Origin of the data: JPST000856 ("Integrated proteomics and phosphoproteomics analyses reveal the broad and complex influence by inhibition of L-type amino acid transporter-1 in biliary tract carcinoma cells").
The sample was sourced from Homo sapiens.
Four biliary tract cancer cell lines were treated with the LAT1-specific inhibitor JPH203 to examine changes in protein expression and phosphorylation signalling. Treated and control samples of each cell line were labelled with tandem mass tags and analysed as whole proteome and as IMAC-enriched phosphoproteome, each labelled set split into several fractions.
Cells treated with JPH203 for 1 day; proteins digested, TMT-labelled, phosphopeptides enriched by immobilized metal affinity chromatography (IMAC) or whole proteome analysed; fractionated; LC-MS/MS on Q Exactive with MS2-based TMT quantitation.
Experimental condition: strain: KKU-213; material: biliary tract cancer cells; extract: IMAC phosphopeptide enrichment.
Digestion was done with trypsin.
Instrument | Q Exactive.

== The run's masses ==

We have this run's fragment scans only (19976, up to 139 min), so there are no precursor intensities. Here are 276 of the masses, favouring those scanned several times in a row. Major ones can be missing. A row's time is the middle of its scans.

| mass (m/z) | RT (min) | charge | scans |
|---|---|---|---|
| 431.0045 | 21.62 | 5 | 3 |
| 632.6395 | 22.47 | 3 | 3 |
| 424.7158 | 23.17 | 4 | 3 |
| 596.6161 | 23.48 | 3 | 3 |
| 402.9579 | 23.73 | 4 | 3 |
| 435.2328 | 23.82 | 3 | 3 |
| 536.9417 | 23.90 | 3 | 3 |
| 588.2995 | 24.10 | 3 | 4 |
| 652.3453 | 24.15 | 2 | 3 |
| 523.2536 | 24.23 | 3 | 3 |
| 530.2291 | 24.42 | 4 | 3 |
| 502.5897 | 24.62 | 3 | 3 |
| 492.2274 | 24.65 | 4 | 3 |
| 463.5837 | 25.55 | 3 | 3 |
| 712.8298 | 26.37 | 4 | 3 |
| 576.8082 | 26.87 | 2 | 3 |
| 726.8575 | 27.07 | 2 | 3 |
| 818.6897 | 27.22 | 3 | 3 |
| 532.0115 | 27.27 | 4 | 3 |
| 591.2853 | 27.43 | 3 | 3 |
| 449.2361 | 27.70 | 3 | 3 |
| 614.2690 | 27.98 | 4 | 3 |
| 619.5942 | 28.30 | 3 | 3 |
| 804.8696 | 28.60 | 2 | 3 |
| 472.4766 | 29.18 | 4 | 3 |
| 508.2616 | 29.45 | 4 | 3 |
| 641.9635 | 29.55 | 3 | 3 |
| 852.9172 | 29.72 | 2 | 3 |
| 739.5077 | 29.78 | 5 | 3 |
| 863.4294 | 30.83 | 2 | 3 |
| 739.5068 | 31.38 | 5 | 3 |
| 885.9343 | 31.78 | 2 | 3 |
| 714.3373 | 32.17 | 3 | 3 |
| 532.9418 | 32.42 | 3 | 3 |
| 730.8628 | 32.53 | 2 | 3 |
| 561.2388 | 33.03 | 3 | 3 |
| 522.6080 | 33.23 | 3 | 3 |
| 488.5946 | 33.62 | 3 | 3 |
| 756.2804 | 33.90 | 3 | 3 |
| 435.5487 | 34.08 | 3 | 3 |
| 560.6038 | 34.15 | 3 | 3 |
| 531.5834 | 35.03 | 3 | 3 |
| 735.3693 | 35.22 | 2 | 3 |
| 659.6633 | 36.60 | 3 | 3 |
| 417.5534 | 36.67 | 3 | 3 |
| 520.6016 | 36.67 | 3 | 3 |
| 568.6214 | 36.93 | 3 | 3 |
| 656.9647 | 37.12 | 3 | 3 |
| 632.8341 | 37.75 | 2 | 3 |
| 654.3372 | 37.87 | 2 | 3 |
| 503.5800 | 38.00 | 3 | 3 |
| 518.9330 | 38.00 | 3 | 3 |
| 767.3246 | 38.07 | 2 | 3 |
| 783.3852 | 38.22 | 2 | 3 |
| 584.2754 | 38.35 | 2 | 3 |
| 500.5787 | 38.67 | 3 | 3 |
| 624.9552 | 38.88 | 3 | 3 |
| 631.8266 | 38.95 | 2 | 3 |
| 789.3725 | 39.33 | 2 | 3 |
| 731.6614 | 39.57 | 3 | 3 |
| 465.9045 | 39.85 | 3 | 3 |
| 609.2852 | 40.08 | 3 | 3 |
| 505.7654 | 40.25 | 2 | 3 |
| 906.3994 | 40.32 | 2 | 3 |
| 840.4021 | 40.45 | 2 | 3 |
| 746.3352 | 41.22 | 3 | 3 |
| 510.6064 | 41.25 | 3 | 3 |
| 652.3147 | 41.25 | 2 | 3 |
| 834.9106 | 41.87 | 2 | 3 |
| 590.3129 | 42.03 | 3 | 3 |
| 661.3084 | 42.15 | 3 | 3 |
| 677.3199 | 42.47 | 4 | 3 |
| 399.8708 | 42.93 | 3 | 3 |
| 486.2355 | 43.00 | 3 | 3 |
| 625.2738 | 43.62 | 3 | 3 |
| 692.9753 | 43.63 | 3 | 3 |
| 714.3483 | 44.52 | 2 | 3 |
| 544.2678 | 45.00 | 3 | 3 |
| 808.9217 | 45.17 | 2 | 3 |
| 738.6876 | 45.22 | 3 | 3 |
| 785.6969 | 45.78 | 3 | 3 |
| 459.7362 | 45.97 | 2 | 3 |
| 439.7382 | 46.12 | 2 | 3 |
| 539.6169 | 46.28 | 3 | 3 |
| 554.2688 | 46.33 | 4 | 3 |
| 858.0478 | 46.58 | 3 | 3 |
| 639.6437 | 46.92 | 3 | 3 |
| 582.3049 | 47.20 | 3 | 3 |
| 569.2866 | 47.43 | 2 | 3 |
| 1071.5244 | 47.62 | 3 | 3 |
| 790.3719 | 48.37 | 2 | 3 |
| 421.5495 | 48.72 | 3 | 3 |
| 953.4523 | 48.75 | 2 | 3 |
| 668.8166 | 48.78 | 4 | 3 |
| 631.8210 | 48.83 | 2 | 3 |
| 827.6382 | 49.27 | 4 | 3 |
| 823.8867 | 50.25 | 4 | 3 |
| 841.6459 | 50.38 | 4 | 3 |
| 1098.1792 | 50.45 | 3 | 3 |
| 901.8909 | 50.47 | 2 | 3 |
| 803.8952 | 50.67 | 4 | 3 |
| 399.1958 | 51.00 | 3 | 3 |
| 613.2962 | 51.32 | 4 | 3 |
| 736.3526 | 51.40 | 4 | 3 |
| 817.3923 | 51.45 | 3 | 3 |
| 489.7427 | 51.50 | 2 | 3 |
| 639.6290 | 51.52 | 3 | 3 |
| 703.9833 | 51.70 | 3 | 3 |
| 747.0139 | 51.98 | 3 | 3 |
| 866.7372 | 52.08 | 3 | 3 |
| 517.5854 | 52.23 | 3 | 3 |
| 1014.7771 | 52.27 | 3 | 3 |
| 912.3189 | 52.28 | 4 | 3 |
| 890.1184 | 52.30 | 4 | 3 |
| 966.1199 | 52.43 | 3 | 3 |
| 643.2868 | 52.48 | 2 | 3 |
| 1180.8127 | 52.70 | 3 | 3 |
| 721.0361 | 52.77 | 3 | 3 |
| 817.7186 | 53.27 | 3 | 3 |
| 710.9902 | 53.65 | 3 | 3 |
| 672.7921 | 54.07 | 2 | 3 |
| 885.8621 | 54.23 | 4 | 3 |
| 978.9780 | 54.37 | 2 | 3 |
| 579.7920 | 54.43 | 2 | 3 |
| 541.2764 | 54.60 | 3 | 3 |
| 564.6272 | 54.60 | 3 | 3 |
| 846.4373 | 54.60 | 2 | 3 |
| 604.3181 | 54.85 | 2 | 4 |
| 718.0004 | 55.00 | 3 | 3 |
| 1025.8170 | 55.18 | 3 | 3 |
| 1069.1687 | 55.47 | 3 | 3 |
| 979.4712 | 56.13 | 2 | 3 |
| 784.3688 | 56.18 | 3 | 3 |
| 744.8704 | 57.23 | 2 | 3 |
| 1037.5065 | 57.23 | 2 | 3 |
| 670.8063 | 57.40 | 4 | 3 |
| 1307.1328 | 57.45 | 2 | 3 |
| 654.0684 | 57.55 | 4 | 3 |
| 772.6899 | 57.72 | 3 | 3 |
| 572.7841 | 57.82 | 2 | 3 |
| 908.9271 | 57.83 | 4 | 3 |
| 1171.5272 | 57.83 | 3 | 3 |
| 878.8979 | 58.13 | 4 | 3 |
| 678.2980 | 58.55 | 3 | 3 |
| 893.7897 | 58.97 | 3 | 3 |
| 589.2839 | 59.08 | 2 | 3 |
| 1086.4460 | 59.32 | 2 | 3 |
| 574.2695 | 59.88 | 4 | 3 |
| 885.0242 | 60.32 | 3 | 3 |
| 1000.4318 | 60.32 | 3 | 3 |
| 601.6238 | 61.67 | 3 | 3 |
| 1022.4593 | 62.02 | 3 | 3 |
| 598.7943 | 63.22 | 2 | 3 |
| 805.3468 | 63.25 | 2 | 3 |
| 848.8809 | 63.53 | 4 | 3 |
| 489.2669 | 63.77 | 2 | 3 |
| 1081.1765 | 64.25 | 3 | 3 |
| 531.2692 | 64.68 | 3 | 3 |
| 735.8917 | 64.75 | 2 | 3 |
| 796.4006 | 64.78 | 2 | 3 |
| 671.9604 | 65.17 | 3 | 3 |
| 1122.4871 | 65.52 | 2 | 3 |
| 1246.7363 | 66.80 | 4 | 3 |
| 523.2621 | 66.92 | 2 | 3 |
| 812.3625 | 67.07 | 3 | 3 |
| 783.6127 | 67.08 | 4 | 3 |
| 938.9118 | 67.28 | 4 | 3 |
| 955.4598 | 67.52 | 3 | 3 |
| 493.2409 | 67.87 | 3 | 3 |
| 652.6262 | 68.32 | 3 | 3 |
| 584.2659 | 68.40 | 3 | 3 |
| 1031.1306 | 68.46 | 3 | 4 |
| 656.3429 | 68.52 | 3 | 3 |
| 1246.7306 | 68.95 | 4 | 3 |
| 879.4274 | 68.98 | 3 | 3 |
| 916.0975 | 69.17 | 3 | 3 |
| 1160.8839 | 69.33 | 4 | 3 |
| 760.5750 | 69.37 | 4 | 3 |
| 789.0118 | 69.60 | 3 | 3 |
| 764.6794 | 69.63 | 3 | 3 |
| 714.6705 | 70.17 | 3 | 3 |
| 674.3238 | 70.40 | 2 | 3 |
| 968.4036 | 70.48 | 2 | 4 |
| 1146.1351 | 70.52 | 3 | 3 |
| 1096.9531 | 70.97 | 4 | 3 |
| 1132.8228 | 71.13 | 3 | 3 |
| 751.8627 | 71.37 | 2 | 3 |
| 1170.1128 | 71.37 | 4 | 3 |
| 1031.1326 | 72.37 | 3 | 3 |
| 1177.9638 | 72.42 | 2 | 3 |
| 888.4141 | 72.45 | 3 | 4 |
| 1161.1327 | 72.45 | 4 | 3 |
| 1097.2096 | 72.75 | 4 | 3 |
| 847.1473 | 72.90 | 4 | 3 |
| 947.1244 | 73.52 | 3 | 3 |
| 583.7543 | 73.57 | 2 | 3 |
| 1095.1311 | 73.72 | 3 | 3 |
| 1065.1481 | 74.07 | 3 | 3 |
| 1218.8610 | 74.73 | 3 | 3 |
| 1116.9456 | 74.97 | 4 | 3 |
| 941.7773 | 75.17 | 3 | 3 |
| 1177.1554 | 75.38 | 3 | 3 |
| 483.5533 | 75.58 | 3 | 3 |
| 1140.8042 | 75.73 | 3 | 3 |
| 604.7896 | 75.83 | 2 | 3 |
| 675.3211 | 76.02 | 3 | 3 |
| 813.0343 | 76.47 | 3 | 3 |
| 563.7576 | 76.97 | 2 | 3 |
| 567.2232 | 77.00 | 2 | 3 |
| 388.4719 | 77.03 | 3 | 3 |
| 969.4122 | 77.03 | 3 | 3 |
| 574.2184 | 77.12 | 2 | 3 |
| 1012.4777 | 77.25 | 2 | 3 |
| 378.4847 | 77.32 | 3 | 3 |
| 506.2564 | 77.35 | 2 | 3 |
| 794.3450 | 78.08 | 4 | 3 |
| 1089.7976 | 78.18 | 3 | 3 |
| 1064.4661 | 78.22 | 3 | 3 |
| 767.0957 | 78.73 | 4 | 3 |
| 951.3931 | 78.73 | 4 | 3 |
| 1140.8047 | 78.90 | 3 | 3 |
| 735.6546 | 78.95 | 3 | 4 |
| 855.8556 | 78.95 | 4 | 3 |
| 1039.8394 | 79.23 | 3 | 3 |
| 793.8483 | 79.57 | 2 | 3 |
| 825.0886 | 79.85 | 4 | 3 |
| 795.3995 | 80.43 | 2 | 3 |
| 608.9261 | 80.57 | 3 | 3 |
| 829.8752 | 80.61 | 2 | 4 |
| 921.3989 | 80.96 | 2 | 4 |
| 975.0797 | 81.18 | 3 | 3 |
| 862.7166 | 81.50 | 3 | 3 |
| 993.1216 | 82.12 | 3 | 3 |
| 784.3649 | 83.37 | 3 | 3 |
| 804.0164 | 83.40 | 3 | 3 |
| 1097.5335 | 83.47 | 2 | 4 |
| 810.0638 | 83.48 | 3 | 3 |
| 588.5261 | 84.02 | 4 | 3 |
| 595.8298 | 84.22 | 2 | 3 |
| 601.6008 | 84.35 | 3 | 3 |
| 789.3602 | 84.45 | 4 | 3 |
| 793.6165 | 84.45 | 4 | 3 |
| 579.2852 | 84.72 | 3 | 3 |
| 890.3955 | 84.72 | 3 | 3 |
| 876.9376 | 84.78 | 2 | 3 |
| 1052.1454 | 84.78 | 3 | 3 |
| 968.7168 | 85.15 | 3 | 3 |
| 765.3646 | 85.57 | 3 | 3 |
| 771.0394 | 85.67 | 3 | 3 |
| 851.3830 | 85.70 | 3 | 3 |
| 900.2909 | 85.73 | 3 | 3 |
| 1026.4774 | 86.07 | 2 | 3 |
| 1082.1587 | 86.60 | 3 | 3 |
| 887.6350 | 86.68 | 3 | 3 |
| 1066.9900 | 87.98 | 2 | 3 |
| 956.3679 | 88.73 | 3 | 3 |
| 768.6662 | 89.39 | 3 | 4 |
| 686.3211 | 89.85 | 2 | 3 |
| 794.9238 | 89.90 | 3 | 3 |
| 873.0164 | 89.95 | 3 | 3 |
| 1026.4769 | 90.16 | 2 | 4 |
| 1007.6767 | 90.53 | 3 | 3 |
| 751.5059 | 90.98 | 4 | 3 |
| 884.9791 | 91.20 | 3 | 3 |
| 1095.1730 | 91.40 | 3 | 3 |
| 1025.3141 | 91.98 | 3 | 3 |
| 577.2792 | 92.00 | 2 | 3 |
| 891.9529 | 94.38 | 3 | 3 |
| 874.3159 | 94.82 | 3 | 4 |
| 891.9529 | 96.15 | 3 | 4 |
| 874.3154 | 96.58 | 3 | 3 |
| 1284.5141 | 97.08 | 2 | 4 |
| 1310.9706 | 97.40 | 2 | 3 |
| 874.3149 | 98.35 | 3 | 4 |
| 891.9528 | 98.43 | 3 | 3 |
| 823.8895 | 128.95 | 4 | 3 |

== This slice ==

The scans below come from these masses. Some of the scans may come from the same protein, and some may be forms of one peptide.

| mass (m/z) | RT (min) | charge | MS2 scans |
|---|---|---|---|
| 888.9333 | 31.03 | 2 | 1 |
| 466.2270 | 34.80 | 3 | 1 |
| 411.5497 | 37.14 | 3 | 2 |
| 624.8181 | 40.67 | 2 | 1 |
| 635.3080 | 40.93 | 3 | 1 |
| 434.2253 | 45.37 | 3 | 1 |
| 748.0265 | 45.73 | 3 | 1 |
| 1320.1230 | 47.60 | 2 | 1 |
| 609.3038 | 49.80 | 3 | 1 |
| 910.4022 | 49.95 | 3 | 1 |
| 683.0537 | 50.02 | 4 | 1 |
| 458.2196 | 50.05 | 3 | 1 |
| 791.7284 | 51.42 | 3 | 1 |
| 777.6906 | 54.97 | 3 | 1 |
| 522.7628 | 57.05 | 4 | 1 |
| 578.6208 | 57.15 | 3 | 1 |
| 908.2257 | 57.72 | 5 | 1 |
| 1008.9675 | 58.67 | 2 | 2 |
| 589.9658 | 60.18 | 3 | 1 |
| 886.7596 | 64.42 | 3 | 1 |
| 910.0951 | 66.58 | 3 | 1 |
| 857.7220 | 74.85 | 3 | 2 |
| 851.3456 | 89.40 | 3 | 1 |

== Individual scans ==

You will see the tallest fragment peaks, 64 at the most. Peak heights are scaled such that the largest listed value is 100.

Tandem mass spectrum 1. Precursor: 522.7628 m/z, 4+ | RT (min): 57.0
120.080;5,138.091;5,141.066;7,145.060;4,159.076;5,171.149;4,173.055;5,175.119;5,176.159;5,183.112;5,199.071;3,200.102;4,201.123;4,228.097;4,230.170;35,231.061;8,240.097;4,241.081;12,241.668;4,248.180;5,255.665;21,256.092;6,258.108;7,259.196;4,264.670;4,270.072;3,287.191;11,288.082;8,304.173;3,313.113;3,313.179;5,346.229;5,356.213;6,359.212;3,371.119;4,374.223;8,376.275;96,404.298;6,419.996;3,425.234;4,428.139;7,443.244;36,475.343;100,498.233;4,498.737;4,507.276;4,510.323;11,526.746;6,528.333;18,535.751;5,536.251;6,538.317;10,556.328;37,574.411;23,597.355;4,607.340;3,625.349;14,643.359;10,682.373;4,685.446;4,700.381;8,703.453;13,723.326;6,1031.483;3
Peak identities: y1 +K(tmt) at 376.275, y2 +V at 475.343, y3 +V at 574.411, y4 +E at 703.453, b1 +(tmt)-G at 287.191, b2 +S at 374.223, y4-18 at 685.446, b2-18 at 356.213, b3-98 at 443.244, b4-98 at 556.328, b5-98 at 643.359, b5-18 at 723.326, b6-98 at 700.381, b9-98 at 1031.483, a1 at 259.196, a2 at 346.229, GT-18 internal at 141.066, SG internal at 145.060, GT internal at 159.076, DG internal at 173.055, LS-18 internal at 183.112, AQ internal at 200.102, LS internal at 201.123, DD internal at 231.061, QE-18 internal at 240.097, QE internal at 258.108, DDG internal at 288.082, tag ion at 230.170
Leading candidate: (tmt)-GSS(ph)LSGTDDGAQEVVK(tmt) (fairly confident); alternatively (tmt)-GS(ph)SLSGTDDGAQEVVK(tmt) (doubtful)

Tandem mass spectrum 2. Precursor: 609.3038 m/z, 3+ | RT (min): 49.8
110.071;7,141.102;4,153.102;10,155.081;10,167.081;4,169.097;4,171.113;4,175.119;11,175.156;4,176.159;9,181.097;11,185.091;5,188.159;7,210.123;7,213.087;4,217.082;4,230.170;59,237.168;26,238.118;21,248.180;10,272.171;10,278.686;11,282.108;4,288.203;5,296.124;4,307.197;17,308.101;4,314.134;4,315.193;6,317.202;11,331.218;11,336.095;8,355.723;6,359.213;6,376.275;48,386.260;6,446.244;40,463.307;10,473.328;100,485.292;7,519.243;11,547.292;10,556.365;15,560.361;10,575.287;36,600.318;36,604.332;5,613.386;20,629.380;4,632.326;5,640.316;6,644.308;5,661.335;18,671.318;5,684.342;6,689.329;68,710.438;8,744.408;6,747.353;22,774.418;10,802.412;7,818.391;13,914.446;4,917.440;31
Peak identities: y1 +K(tmt) at 376.275, y2 +P at 473.328, y2(2+) at 237.168, b1 +(tmt)-T at 331.218, b2 +D at 446.244, b3 +E at 575.287, b4 +N at 689.329, b5 +I at 802.412, b6 +D at 917.440, y3-98 at 556.365, y3-98(2+) at 278.686, y4-98 at 613.386, y4-98(2+) at 307.197, y5-98 at 710.438, y5-98(2+) at 355.723, b4-18 at 671.318, a3 at 547.292, a4 at 661.335, a5 at 774.418, PG internal at 155.081, DT internal at 217.082, DTP-18 internal at 296.124, DTP internal at 314.134, PGT(ph) internal at 336.095, tag ion at 230.170
Leading candidate: (tmt)-TDENIDTPGT(ph)PK(tmt) (confident)

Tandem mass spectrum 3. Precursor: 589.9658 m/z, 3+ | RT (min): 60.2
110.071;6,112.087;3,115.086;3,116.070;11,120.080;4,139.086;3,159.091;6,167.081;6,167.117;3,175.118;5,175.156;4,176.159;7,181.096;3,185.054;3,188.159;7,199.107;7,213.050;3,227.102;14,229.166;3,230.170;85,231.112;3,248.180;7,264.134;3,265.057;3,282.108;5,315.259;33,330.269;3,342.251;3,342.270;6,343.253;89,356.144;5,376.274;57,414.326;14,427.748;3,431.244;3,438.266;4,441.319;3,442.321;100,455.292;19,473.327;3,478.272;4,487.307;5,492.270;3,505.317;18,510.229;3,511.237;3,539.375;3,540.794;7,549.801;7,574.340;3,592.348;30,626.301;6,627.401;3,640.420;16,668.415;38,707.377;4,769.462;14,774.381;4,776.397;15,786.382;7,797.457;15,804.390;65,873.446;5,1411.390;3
Peak identities: y1 +K(tmt) at 376.274, y2 +E at 505.317, y3 +S at 592.348, y4 +D at 707.377, b1 +(tmt)-I at 343.253, b2 +V at 442.321, b3 +P at 539.375, b4 +E at 668.415, b5 +E at 797.457, y2-18 at 487.307, y3-18 at 574.340, y5-98 at 776.397, y6-98 at 873.446, a1 at 315.259, a2 at 414.326, a4 at 640.420, a5 at 769.462, PE-28 internal at 199.107, PE internal at 227.102, PS(ph) internal at 265.057, PEE internal at 356.144, tag ion at 230.170
Leading candidate: (tmt)-IVPEEPS(ph)DSEK(tmt) (confident)

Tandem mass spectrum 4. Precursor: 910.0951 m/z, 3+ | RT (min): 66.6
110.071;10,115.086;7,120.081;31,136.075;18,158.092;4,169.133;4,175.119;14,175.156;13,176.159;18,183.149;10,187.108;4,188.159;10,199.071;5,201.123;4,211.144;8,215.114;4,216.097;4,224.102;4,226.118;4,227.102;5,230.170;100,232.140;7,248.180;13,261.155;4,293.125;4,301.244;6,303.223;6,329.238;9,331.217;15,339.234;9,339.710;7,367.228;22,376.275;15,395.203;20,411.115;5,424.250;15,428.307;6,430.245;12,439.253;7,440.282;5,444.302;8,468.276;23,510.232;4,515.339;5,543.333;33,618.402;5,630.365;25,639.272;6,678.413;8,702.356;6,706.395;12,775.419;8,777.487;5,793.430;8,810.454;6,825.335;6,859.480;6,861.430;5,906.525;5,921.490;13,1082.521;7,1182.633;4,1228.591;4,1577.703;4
Peak identities: b1 +(tmt)-H at 367.228, b2 +T at 468.276, b4 +PL at 678.413, b4(2+) at 339.710, b5 +V at 777.487, b6 +E at 906.525, b8 +FE at 1182.633, y5-98 at 859.480, y5-98(2+) at 430.245, y11-98 at 1577.703, a1 at 339.234, a2 at 440.282, PLVE internal at 439.253, imm(H) at 110.071, imm(F) at 120.081, tag ion at 230.170
Leading candidate: (tmt)-HTPLVEFEEEESDK(tmt)RES(ph)E (fairly confident)

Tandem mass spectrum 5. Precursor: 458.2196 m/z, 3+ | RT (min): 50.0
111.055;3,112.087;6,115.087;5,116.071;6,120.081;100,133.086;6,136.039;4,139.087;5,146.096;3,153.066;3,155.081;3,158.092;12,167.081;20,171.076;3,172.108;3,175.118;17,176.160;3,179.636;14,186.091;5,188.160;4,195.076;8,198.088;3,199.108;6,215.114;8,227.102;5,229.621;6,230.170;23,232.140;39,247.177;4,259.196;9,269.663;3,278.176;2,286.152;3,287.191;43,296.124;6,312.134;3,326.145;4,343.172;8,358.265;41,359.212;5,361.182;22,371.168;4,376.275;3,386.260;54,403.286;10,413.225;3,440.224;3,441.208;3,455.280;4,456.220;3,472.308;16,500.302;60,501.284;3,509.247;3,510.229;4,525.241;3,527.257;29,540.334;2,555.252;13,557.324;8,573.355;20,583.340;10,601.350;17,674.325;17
Peak identities: y1 +R at 175.118, y2 +G at 232.140, y3 +E at 361.182, y4(2+) +P at 229.621, b1 +(tmt)-G at 287.191, b2 +V at 386.260, b3 +N at 500.302, b4 +T at 601.350, y1-17 at 158.092, y2-17 at 215.114, y3-18 at 343.172, y4-18 at 440.224, y4-17 at 441.208, y5-98 at 527.257, y6-98 at 674.325, b4-18 at 583.340, a1 at 259.196, a2 at 358.265, a3 at 472.308, a4 at 573.355, PE-28 internal at 199.108, PE internal at 227.102, imm(R-17) at 112.087, imm(F) at 120.081, tag ion at 230.170
Leading candidate: (tmt)-GVNTFS(ph)PEGR (confident)

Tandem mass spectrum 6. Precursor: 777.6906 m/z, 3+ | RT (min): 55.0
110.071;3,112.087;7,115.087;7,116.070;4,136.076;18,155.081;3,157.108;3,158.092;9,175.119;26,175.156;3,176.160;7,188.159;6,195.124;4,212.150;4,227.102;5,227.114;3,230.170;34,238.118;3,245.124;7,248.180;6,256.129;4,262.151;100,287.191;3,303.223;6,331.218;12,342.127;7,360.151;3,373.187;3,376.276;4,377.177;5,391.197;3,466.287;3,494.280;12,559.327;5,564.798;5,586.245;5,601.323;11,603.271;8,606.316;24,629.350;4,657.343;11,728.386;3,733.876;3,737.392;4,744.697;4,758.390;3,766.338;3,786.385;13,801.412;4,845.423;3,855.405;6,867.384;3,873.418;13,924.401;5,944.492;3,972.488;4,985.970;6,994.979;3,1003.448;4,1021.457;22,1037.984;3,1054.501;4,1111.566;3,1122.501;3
Peak identities: y1 +R at 175.119, y2 +S at 262.151, y3 +D at 377.177, y5 +PE at 603.271, y6 +Y at 766.338, y7 +T at 867.384, y8 +G at 924.401, y9 +P at 1021.457, b1 +(tmt)-T at 331.218, b2 +Y at 494.280, b3 +Y at 657.343, b4 +E at 786.385, b5 +S at 873.418, b6 +V at 972.488, b7(2+) +R at 564.798, y1-18 at 157.108, y1-17 at 158.092, y2-17 at 245.124, y3-17 at 360.151, y5-17 at 586.245, y9-18 at 1003.448, b5-18 at 855.405, b7-17 at 1111.566, b8-98(2+) at 606.316, b11-98(2+) at 733.876, b15-98(2+) at 985.970, a1 at 303.223, a2 at 466.287, a3 at 629.350, a4 at 758.390, a5 at 845.423, a6 at 944.492, prec-98(3+) at 744.697, PG internal at 155.081, PE internal at 227.102, PGT-18 internal at 238.118, PGT internal at 256.129, PED internal at 342.127, imm(R-17) at 112.087, imm(Y) at 136.076, tag ion at 230.170
Leading candidate: (tmt)-TYYESVRT(ph)PGTYPEDSR isolated at M+1 (confident)

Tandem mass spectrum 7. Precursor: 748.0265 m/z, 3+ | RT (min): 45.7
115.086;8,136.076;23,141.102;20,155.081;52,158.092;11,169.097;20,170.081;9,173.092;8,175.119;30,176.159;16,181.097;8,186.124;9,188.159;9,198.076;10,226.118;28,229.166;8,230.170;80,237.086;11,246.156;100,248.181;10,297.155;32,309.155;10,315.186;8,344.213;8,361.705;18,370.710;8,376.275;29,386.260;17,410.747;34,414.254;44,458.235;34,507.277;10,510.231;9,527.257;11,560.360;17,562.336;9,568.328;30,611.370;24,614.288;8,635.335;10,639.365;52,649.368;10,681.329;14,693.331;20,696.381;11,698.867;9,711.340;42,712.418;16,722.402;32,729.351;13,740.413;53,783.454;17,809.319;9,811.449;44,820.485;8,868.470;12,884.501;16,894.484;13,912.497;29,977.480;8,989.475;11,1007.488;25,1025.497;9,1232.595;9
Peak identities: y1 +R at 175.119, y2 +A at 246.156, y3(2+) +D at 181.097, y4 +P at 458.235, y7 +PSS(ph) at 809.319, b2 +(tmt)-PS at 414.254, b4 +PG at 568.328, b5 +A at 639.365, b6 +T at 740.413, b7 +A at 811.449, b8 +T at 912.497, y1-17 at 158.092, y5-98 at 527.257, y6-98 at 614.288, y7-98 at 711.340, y10-98 at 1007.488, y13-98 at 1232.595, b6-18 at 722.402, b8-18 at 894.484, a2 at 386.260, a5 at 611.370, a6 at 712.418, a7 at 783.454, a8 at 884.501, AP-28 internal at 141.102, PG internal at 155.081, AP internal at 169.097, AT internal at 173.092, QP internal at 226.118, PAQ internal at 297.155, tag ion at 230.170
Leading candidate: (tmt)-PSPGATATPGAPAQPSS(ph)PDAR (fairly confident)

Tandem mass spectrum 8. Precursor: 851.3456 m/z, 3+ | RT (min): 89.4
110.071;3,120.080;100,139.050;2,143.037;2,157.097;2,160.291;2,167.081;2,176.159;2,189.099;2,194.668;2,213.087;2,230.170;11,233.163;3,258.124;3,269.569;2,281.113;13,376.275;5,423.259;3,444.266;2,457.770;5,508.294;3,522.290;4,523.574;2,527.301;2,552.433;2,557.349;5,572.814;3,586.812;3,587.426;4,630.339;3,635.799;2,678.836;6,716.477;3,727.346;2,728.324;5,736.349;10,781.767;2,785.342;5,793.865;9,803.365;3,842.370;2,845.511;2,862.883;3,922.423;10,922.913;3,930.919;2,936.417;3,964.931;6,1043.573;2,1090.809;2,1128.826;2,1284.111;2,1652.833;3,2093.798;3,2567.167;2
Peak identities: none
Leading candidate: unidentified

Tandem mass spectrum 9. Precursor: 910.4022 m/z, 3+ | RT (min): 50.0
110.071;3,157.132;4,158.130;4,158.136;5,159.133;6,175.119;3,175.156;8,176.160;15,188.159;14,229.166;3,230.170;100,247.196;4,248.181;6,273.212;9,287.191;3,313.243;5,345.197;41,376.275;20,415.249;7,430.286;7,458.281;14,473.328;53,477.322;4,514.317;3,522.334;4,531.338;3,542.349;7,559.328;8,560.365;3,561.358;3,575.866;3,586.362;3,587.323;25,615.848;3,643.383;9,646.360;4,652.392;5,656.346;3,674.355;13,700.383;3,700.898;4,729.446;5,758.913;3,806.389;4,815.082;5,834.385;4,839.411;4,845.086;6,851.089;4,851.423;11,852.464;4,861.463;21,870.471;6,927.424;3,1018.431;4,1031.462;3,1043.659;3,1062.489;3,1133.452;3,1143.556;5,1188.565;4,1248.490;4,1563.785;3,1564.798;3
Peak identities: y1 +K(tmt) at 376.275, y2 +P at 473.328, b1 +(tmt)-D at 345.197, b2 +L at 458.281, b3 +E at 587.323, b4 +S at 674.355, b5 +C(cam) at 834.385, y3-98 at 542.349, y6-98 at 1043.659, y6-98(2+) at 522.334, y7-98(2+) at 586.362, y8-98(2+) at 643.383, y9-98(2+) at 700.898, b4-18 at 656.346, b7-98 at 1018.431, b8-98 at 1133.452, b9-98 at 1248.490, a2 at 430.286, a3 at 559.328, a4 at 646.360, a5 at 806.389, tag ion at 230.170
Leading candidate: (tmt)-DLESC(cam)S(ph)DDDNQGSK(tmt)S(ph)PK(tmt) (tentative); alternatively (tmt)-DLESC(cam)S(ph)DDDNQGS(ph)K(tmt)SPK(tmt) (tentative)

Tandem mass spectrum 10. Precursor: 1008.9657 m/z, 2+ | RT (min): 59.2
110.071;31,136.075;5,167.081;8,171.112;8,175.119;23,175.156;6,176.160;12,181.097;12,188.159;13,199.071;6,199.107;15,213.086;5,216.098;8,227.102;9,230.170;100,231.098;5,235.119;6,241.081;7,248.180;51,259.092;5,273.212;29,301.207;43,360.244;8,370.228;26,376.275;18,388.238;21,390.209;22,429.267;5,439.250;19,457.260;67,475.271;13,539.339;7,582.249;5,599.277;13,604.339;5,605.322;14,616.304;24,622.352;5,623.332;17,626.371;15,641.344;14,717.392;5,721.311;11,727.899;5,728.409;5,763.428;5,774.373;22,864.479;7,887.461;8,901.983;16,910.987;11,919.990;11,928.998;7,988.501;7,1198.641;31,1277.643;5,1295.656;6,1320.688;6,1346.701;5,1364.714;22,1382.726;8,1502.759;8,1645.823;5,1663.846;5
Peak identities: y1 +R at 175.119, y3 +SQ at 390.209, y5 +PE at 616.304, y7 +GT at 774.373, y8 +I at 887.461, y9 +T at 988.501, y11 +PL at 1198.641, b1 +(tmt)-A at 301.207, b2 +S at 388.238, y5-17 at 599.277, y13-98 at 1364.714, b2-18 at 370.228, b3-98 at 457.260, b5-98 at 721.311, a1 at 273.212, a2 at 360.244, tag ion at 230.170
Leading candidate: (tmt)-ASS(ph)PS(ph)PLTIGTPESQR (confident)

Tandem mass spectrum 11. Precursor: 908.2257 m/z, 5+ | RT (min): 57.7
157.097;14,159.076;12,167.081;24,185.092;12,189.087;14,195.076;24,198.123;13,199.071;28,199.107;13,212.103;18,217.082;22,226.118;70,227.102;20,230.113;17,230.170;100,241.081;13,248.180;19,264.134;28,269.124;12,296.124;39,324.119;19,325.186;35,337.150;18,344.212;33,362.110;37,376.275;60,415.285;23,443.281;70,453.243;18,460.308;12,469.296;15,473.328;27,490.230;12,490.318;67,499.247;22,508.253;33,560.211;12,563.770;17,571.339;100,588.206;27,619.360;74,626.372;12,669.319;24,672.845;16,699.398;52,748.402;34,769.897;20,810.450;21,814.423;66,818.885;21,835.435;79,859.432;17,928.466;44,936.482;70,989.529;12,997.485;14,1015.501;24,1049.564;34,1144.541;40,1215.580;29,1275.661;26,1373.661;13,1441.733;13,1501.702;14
Peak identities: y1 +K(tmt) at 376.275, y2 +N at 490.318, y3 +E at 619.360, y4 +E at 748.402, y5 +S at 835.435, y6 +T at 936.482, y7 +L at 1049.564, y9 +PE at 1275.661, y12(2+) +PPS(ph) at 818.885, b1 +(tmt)-N at 344.212, b2 +V at 443.281, b3 +Q at 571.339, b4 +Q at 699.398, b5 +D at 814.423, b6 +N at 928.466, b7 +S at 1015.501, b8 +E at 1144.541, b9 +A at 1215.580, b12 +GTQ at 1501.702, y10-98(2+) at 672.845, y11-98 at 1441.733, y12-98(2+) at 769.897, b7-18 at 997.485, a2 at 415.285, SP-28 internal at 157.097, GT internal at 159.076, SP-18 internal at 167.081, SP internal at 185.092, TS internal at 189.087, QP-28 internal at 198.123, SE-18 internal at 199.071, PE-28 internal at 199.107, TQ-18 internal at 212.103, SE internal at 217.082, QP internal at 226.118, PE internal at 227.102, TQ internal at 230.113, PQV internal at 325.186, PPS(ph) internal at 362.110, QPQV internal at 453.243, PPS(ph)PE internal at 588.206, PQVQTD internal at 669.319, tag ion at 230.170
Leading candidate: (tmt)-NVQQDNSEAGTQPQVQTDAQQTSQSPPS(ph)PELTSEENK(tmt) isolated at M+1 (leaning)

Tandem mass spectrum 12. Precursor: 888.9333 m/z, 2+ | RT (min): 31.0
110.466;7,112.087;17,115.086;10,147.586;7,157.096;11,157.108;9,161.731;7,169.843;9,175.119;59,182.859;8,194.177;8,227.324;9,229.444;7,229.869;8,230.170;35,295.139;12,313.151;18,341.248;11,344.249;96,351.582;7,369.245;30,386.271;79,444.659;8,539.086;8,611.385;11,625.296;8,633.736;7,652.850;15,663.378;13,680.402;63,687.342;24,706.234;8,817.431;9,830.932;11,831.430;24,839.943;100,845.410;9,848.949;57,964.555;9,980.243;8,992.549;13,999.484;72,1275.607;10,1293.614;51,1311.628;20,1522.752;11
Peak identities: y1 +R at 175.119, y6 at 687.342, y8 +AS at 845.410, y10 +PG at 999.484, b1 +(tmt)-R at 386.271, b3 +PQ at 611.385, y1-18 at 157.108, y13-98 at 1293.614, b4-98 at 680.402, b8-98 at 992.549, b11-98(2+) at 652.850, prec-98(2+) at 839.943, PSQ-18 internal at 295.139, PSQ internal at 313.151, imm(R-17) at 112.087, tag ion at 230.170
Leading candidate: (tmt)-RPQS(ph)PGASPSQAER (confident)

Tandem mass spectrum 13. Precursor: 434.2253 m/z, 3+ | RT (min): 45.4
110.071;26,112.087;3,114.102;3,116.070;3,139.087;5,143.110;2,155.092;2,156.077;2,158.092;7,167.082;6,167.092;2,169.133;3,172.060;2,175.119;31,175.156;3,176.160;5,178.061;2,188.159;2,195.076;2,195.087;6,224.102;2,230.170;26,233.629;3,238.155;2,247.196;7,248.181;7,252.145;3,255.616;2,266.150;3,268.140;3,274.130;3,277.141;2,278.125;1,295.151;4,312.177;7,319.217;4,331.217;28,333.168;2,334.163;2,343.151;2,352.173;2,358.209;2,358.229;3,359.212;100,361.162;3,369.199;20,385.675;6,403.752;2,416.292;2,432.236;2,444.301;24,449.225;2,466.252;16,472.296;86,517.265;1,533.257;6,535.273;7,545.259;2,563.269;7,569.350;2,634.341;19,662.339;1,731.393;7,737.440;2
Peak identities: y1 +R at 175.119, y2 +H at 312.177, y3 +G at 369.199, y4 +P at 466.252, y4(2+) at 233.629, b1 +(tmt)-E at 359.212, b2 +L at 472.296, b3 +P at 569.350, y1-17 at 158.092, y2-17 at 295.151, y3-17 at 352.173, y4-17 at 449.225, y5-98 at 535.273, y5-98(2+) at 268.140, y6-98 at 634.341, y7-98 at 731.393, b5-98 at 737.440, a1 at 331.217, a2 at 444.301, GH-28 internal at 167.092, GH internal at 195.087, imm(H) at 110.071, imm(R-17) at 112.087, tag ion at 230.170
Leading candidate: (tmt)-ELPVS(ph)PGHR (confident)

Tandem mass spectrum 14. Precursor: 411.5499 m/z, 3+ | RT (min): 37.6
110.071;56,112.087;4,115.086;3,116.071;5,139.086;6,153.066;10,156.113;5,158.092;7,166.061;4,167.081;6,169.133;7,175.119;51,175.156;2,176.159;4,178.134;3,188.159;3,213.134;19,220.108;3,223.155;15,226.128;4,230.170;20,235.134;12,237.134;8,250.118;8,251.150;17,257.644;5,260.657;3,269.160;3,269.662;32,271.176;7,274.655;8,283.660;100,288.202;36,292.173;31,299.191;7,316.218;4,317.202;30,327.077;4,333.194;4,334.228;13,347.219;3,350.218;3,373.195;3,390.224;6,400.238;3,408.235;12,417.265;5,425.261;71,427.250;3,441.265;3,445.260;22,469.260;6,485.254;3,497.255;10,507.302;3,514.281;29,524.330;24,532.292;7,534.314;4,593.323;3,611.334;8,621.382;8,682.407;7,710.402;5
Peak identities: y1 +R at 175.119, y2 +L at 288.202, y3 +H at 425.261, y3(2+) at 213.134, y4 +V at 524.330, y5 +P at 621.382, b1 +(tmt)-S at 317.202, b2 +Q at 445.260, y1-17 at 158.092, y2-17 at 271.176, y3-17 at 408.235, y4-17 at 507.302, b2-18 at 427.250, b3-98 at 514.281, b4-98 at 611.334, b5-98 at 710.402, a2 at 417.265, HL-28 internal at 223.155, VH internal at 237.134, HL internal at 251.150, VHL internal at 350.218, imm(H) at 110.071, imm(R-17) at 112.087, tag ion at 230.170
Leading candidate: (tmt)-SQS(ph)PVHLR (confident)

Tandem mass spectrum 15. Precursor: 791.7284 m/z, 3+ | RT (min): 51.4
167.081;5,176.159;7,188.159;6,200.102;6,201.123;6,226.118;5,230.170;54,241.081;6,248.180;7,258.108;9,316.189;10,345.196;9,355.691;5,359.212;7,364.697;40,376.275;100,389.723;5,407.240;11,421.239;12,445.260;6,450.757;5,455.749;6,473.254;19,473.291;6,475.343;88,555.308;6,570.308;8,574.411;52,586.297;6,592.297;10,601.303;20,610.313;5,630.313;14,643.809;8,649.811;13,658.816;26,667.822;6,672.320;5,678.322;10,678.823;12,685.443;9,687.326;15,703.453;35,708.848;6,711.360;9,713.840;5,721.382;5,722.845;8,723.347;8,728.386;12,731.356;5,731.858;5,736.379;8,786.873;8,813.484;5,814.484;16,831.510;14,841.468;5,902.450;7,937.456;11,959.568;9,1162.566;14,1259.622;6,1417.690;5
Against scan 1, the neutral mass is about 285.14 Da heavier. Recurring here: that scan's y1, y2, y3 and y4.
Peak identities: y1 +K(tmt) at 376.275, y2 +V at 475.343, y3 +V at 574.411, y4 +E at 703.453, y5 +Q at 831.510, y7 +GA at 959.568, y17(3+) at 672.320, b1 +(tmt)-E at 359.212, y4-18 at 685.443, y5-17 at 814.484, y12-17 at 1417.690, b3-17 at 555.308, b5-98 at 728.386, b5-98(2+) at 364.697, b6-98 at 841.468, b6-98(2+) at 421.239, b10-98(2+) at 601.303, b11-98(2+) at 658.816, b12-98(2+) at 687.326, b13-98(2+) at 722.845, b14-98(2+) at 786.873, AQ internal at 200.102, LS internal at 201.123, QE internal at 258.108, tag ion at 230.170, b13-98(2+)+i at 723.347
Leading candidate: (tmt)-ERGSS(ph)LSGTDDGAQEVVK(tmt) (leaning); alternatively (tmt)-ERGS(ph)SLSGTDDGAQEVVK(tmt) (doubtful)

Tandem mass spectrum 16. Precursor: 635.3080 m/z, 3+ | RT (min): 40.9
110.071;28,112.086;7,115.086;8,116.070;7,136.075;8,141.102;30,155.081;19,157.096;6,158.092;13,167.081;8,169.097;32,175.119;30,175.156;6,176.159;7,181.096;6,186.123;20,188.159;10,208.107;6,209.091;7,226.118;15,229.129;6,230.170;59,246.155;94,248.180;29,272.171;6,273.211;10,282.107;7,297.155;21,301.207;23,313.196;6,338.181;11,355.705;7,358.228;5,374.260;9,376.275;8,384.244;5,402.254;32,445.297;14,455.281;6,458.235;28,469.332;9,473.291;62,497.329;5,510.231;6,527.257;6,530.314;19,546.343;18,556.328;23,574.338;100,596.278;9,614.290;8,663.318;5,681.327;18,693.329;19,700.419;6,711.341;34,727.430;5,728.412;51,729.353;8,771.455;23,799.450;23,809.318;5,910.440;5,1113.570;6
Against scan 7, this peptide measures about 338.16 Da lighter. Recurring here: that scan's y1, y2, y3(2+), y4 and y7. Moved by the same mass: that scan's b5 to 301.207 (b1 here), b6 to 402.254 (b2 here), b7 to 473.291 (b3 here), b8 to 574.338 (b4 here).
Peak identities: y1 +R at 175.119, y2 +A at 246.155, y3(2+) +D at 181.096, y4 +P at 458.235, y7 +PSS(ph) at 809.318, b1 +(tmt)-A at 301.207, b2 +T at 402.254, b3 +A at 473.291, b4 +T at 574.338, b6 +PG at 728.412, b7 +A at 799.450, y1-17 at 158.092, y2-17 at 229.129, y5-98 at 527.257, y6-98 at 614.290, y7-98 at 711.341, y9-98 at 910.440, b2-18 at 384.244, b3-18 at 455.281, b4-18 at 556.328, a1 at 273.211, a2 at 374.260, a3 at 445.297, a4 at 546.343, a6 at 700.419, a7 at 771.455, AP-28 internal at 141.102, PG internal at 155.081, AP internal at 169.097, QP internal at 226.118, PAQ internal at 297.155, imm(R-17) at 112.086, tag ion at 230.170
Leading candidate: (tmt)-ATATPGAPAQPSS(ph)PDAR (fairly confident); alternatively (tmt)-ATATPGAPAQPS(ph)SPDAR (doubtful)

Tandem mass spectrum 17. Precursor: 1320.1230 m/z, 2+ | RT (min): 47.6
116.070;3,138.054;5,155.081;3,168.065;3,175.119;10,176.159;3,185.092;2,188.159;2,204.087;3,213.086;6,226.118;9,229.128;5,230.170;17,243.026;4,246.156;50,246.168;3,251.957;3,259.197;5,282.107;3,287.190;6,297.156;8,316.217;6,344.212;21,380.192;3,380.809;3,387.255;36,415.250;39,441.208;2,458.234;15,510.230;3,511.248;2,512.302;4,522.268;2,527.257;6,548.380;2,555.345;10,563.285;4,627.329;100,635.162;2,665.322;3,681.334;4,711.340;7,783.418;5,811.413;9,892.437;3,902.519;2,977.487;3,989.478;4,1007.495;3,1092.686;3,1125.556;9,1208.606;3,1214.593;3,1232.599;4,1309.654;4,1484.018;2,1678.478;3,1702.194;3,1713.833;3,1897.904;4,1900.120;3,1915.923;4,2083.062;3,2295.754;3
Relative to scan 7, the neutral mass is about 397.17 Da heavier. Recurring here: that scan's y1, y2 and y4. Moved by the same mass: that scan's b2 to 811.413 (b7 here), b7 to 1208.606 (b12 here), b8 to 1309.654 (b13 here).
Peak identities: y1 +R at 175.119, y2 +A at 246.156, y4 +PD at 458.234, b1 +(tmt)-G at 287.190, b2 +G at 344.212, b3 +A at 415.250, b4 +P at 512.302, b5 +D at 627.329, b7 +PS at 811.413, b12 at 1208.606, b13 +T at 1309.654, y2-17 at 229.128, y4-17 at 441.208, y5-98 at 527.257, y7-98 at 711.340, y10-98 at 1007.495, y13-98 at 1232.599, a1 at 259.197, a2 at 316.217, a3 at 387.255, a7 at 783.418, PG internal at 155.081, PS internal at 185.092, PD internal at 213.086, QP internal at 226.118, PAQ internal at 297.156, PSPGAT internal at 511.248, PGAPAQ internal at 522.268, tag ion at 230.170
Leading candidate: (tmt)-GGAPDPSPGATATPGAPAQPSS(ph)PDAR (confident)

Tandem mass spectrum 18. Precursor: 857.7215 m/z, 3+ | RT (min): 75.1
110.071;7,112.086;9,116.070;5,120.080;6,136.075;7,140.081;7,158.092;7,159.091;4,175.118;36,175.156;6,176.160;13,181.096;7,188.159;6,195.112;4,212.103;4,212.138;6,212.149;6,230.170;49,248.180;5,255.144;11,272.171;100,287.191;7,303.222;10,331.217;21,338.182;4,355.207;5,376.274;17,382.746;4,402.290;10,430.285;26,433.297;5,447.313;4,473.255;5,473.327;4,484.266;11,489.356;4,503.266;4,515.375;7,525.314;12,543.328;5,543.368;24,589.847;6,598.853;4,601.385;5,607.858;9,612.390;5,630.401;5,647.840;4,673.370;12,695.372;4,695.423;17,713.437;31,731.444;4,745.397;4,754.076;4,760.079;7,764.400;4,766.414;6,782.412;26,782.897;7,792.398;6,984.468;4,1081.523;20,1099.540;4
Peak identities: none
Leading candidate: unidentified

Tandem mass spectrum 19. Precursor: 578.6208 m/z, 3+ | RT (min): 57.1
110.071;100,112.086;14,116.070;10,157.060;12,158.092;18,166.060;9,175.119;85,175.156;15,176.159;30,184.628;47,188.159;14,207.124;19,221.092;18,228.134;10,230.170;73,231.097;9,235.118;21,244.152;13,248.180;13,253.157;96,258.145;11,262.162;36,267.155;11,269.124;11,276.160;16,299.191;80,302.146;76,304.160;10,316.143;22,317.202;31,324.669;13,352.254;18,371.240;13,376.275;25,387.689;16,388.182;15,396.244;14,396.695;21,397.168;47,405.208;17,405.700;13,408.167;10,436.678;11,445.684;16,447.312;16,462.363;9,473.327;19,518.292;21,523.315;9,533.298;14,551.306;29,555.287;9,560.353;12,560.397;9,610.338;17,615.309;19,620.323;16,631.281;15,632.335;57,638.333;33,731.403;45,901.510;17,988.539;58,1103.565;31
Peak identities: y1 +R at 175.119, y2 +E at 304.160, y3 +T at 405.208, y4 +L at 518.292, y5 +N at 632.335, y6 +V at 731.403, y8 +GL at 901.510, y9 +S at 988.539, y10 +N(deam) at 1103.565, b1 +(tmt)-S(ph) at 397.168, b3 +PH at 631.281, b3(2+) at 316.143, b6(2+) +N(deam)SG at 445.684, y1-17 at 158.092, y3-17 at 388.182, y5-17 at 615.309, b2-98 at 396.244, b3-98 at 533.298, b3-98(2+) at 267.155, b4-98(2+) at 324.669, b5-18(2+) at 408.167, b6-98(2+) at 396.695, b6-18(2+) at 436.678, PH-28 internal at 207.124, NL internal at 228.134, TE internal at 231.097, PH internal at 235.118, SGL internal at 258.145, imm(H) at 110.071, imm(R-17) at 112.086, tag ion at 230.170
Leading candidate: (tmt)-S(ph)PHN(deam)SGLVNLTER (fairly confident)

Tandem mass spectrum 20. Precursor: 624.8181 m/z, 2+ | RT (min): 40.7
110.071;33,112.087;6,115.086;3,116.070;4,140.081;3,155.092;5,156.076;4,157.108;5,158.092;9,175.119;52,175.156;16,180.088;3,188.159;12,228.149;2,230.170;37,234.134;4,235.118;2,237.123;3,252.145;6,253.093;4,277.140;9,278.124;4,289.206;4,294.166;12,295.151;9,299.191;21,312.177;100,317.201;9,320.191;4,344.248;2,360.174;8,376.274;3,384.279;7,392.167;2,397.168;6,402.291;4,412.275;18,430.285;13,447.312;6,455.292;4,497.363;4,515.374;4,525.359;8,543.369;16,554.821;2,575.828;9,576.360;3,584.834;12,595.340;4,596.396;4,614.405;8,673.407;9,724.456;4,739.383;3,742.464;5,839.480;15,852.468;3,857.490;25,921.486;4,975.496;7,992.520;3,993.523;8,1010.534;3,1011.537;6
Peak identities: y1 +R at 175.119, y2 +H at 312.177, y6 at 739.383, y7 +L at 852.468, b1 +(tmt)-S(ph) at 397.168, y1-18 at 157.108, y1-17 at 158.092, y2-18 at 294.166, y2-17 at 295.151, b2-98 at 412.275, b3-98 at 525.359, b4-98 at 596.396, b5-98 at 724.456, b6-98 at 839.480, a3 at 595.340, prec-98(2+) at 575.828, DH internal at 253.093, imm(H) at 110.071, imm(R-17) at 112.087, tag ion at 230.170
Leading candidate: (tmt)-S(ph)LIAQDHR (confident)

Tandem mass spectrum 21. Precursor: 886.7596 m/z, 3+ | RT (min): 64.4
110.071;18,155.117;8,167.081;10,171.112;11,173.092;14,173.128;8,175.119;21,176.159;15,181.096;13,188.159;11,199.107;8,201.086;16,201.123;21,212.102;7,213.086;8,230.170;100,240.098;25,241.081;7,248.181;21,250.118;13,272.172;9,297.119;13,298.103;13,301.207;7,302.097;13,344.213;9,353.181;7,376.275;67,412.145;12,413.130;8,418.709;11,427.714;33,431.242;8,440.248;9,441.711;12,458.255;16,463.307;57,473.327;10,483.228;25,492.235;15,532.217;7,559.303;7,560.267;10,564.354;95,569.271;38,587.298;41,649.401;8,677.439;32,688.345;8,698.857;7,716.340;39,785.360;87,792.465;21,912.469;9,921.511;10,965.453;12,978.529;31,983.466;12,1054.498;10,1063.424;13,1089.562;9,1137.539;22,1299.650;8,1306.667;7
Peak identities: y1 +K(tmt) at 376.275, y2 +S at 463.307, y3 +T at 564.354, y4 +I at 677.439, y5 +D at 792.465, y6 +E at 921.511, y7 +G at 978.529, y10 +AEQ at 1306.667, b1 +(tmt)-N at 344.213, b2 +N at 458.255, b3 +E at 587.298, b4 +E at 716.340, y8-17 at 1089.562, b2-18 at 440.248, b5-98 at 785.360, b7-98 at 983.466, b7-18 at 1063.424, b8-98 at 1054.498, a3 at 559.303, a4 at 688.345, VA internal at 171.112, TA internal at 173.092, TV-28 internal at 173.128, PT-18 internal at 181.096, PT internal at 199.107, AE internal at 201.086, TV internal at 201.123, GED internal at 302.097, tag ion at 230.170
Leading candidate: (tmt)-NNEES(ph)PTATVAEQGEDITSK(tmt) (confident)

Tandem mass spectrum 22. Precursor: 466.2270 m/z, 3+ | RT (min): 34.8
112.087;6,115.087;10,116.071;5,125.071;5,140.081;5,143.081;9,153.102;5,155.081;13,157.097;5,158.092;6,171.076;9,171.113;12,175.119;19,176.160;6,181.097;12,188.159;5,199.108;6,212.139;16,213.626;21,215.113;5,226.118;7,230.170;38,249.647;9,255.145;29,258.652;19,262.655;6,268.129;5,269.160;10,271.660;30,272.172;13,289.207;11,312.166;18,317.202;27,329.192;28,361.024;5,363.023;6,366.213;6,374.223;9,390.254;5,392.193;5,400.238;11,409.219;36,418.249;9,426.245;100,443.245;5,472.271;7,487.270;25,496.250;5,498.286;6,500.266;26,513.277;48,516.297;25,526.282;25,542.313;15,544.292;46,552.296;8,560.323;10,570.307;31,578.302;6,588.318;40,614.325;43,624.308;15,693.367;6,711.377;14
Peak identities: y1 +R at 175.119, y2 +P at 272.172, y3 +G at 329.192, y4 +P at 426.245, y4(2+) at 213.626, y5 +S at 513.277, y6 +T at 614.325, y7 +P at 711.377, b1 +(tmt)-S at 317.202, b2 +T at 418.249, y1-17 at 158.092, y2-17 at 255.145, y3-17 at 312.166, y4-17 at 409.219, y5-17 at 496.250, y7-18 at 693.367, b2-18 at 400.238, b3-18 at 487.270, b4-98 at 588.318, a1 at 289.207, a2 at 390.254, PG internal at 155.081, PT-28 internal at 171.113, PT-18 internal at 181.097, PT internal at 199.108, imm(R-17) at 112.087, tag ion at 230.170
Leading candidate: (tmt)-STST(ph)PTSPGPR (tentative); alternatively (tmt)-STS(ph)TPTSPGPR (tentative)

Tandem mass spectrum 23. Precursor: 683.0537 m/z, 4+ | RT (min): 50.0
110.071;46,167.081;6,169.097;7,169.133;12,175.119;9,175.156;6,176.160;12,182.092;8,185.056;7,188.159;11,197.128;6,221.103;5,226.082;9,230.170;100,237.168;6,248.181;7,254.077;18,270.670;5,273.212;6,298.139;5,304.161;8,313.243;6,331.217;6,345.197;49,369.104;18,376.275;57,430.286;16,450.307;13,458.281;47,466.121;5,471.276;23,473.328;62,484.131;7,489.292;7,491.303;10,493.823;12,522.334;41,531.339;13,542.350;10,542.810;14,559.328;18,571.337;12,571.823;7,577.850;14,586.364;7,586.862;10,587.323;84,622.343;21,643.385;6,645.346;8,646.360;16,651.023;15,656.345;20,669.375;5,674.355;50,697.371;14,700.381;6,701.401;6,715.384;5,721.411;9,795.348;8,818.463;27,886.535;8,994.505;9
Peak identities: y1 +K(tmt) at 376.275, y2 +P at 473.328, y2(2+) at 237.168, y5(2+) +SK(tmt)S(ph) at 542.810, b1 +(tmt)-D at 345.197, b2 +L at 458.281, b3 +E at 587.323, b4 +S at 674.355, y3-98 at 542.350, y4-98(2+) at 450.307, y5-98(2+) at 493.823, y6-98(2+) at 522.334, y7-98(2+) at 586.364, y8-98(2+) at 643.385, b4-18 at 656.345, a2 at 430.286, a3 at 559.328, a4 at 646.360, tag ion at 230.170
Leading candidate: (tmt)-DLESC(cam)S(ph)DDDNQGSK(tmt)S(ph)PK(tmt) (fairly confident)

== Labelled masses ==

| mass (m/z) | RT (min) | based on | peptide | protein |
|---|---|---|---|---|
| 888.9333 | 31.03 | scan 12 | (tmt)-RPQS(ph)PGASPSQAER | SPEN |
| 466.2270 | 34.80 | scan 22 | (tmt)-STST(ph)PTSPGPR (site uncertain) | ATXN2L |
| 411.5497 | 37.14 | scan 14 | (tmt)-SQS(ph)PVHLR | SPEN |
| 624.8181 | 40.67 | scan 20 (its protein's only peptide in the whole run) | (tmt)-S(ph)LIAQDHR | ARHGEF10 (rests on one peptide) |
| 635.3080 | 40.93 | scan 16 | (tmt)-ATATPGAPAQPSS(ph)PDAR (site uncertain) | ZBTB7A |
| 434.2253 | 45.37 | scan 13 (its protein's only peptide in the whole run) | (tmt)-ELPVS(ph)PGHR | NFE2L2 (rests on one peptide) |
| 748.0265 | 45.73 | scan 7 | (tmt)-PSPGATATPGAPAQPSS(ph)PDAR | ZBTB7A |
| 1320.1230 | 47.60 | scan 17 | (tmt)-GGAPDPSPGATATPGAPAQPSS(ph)PDAR | ZBTB7A |
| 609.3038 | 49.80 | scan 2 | (tmt)-TDENIDTPGT(ph)PK(tmt) | AFTPH |
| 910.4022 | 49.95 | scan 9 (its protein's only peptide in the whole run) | (tmt)-DLESC(cam)S(ph)DDDNQGSK(tmt)S(ph)PK(tmt) (site uncertain) | GPATCH4 (rests on one peptide) |
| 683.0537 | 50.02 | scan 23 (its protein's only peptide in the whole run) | (tmt)-DLESC(cam)S(ph)DDDNQGSK(tmt)S(ph)PK(tmt) | GPATCH4 (rests on one peptide) |
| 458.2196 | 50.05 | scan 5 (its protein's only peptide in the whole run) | (tmt)-GVNTFS(ph)PEGR | PSMA5 (rests on one peptide) |
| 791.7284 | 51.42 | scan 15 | (tmt)-ERGSS(ph)LSGTDDGAQEVVK(tmt) (site uncertain) | ARFGEF2 |
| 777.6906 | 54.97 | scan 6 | (tmt)-TYYESVRT(ph)PGTYPEDSR isolated at M+1 | SPEN |
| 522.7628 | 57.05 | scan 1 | (tmt)-GSS(ph)LSGTDDGAQEVVK(tmt) (site uncertain) | ARFGEF2 |
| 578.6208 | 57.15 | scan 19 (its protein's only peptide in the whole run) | (tmt)-S(ph)PHN(deam)SGLVNLTER | ZNF462 (rests on one peptide) |
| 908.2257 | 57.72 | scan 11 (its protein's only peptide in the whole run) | (tmt)-NVQQDNSEAGTQPQVQTDAQQTSQSPPS(ph)PELTSEENK(tmt) isolated at M+1 (uncertain) | HSPH1, if the peptide is right (rests on one peptide) |
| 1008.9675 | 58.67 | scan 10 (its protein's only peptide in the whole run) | (tmt)-ASS(ph)PS(ph)PLTIGTPESQR | DCP1A (rests on one peptide) |
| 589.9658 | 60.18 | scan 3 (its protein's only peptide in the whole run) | (tmt)-IVPEEPS(ph)DSEK(tmt) | PPP1R15B (rests on one peptide) |
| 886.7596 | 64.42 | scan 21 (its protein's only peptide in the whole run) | (tmt)-NNEES(ph)PTATVAEQGEDITSK(tmt) | FKBP5 (rests on one peptide) |
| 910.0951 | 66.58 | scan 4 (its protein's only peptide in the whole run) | (tmt)-HTPLVEFEEEESDK(tmt)RES(ph)E | MCCC1 (rests on one peptide) |
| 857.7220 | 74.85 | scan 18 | unknown | - |
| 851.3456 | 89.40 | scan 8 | unknown | - |

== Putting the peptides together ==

- Scans 1 and 15: 2 peptides of Brefeldin A-inhibited guanine nucleotide-exchange protein 2 (ARFGEF2, Q9Y6D5). These scans cover residues 273-290 of its 1785 residues.
- Scans 6, 12 and 14: 3 peptides of Msx2-interacting protein (SPEN, Q96T58). These scans cover residues 631-647 and 725-746 of its 3664 residues.
- Scans 7, 16 and 17: 3 peptides of Zinc finger and BTB domain-containing protein 7A (ZBTB7A, O95365). These scans cover residues 505-530 of its 584 residues.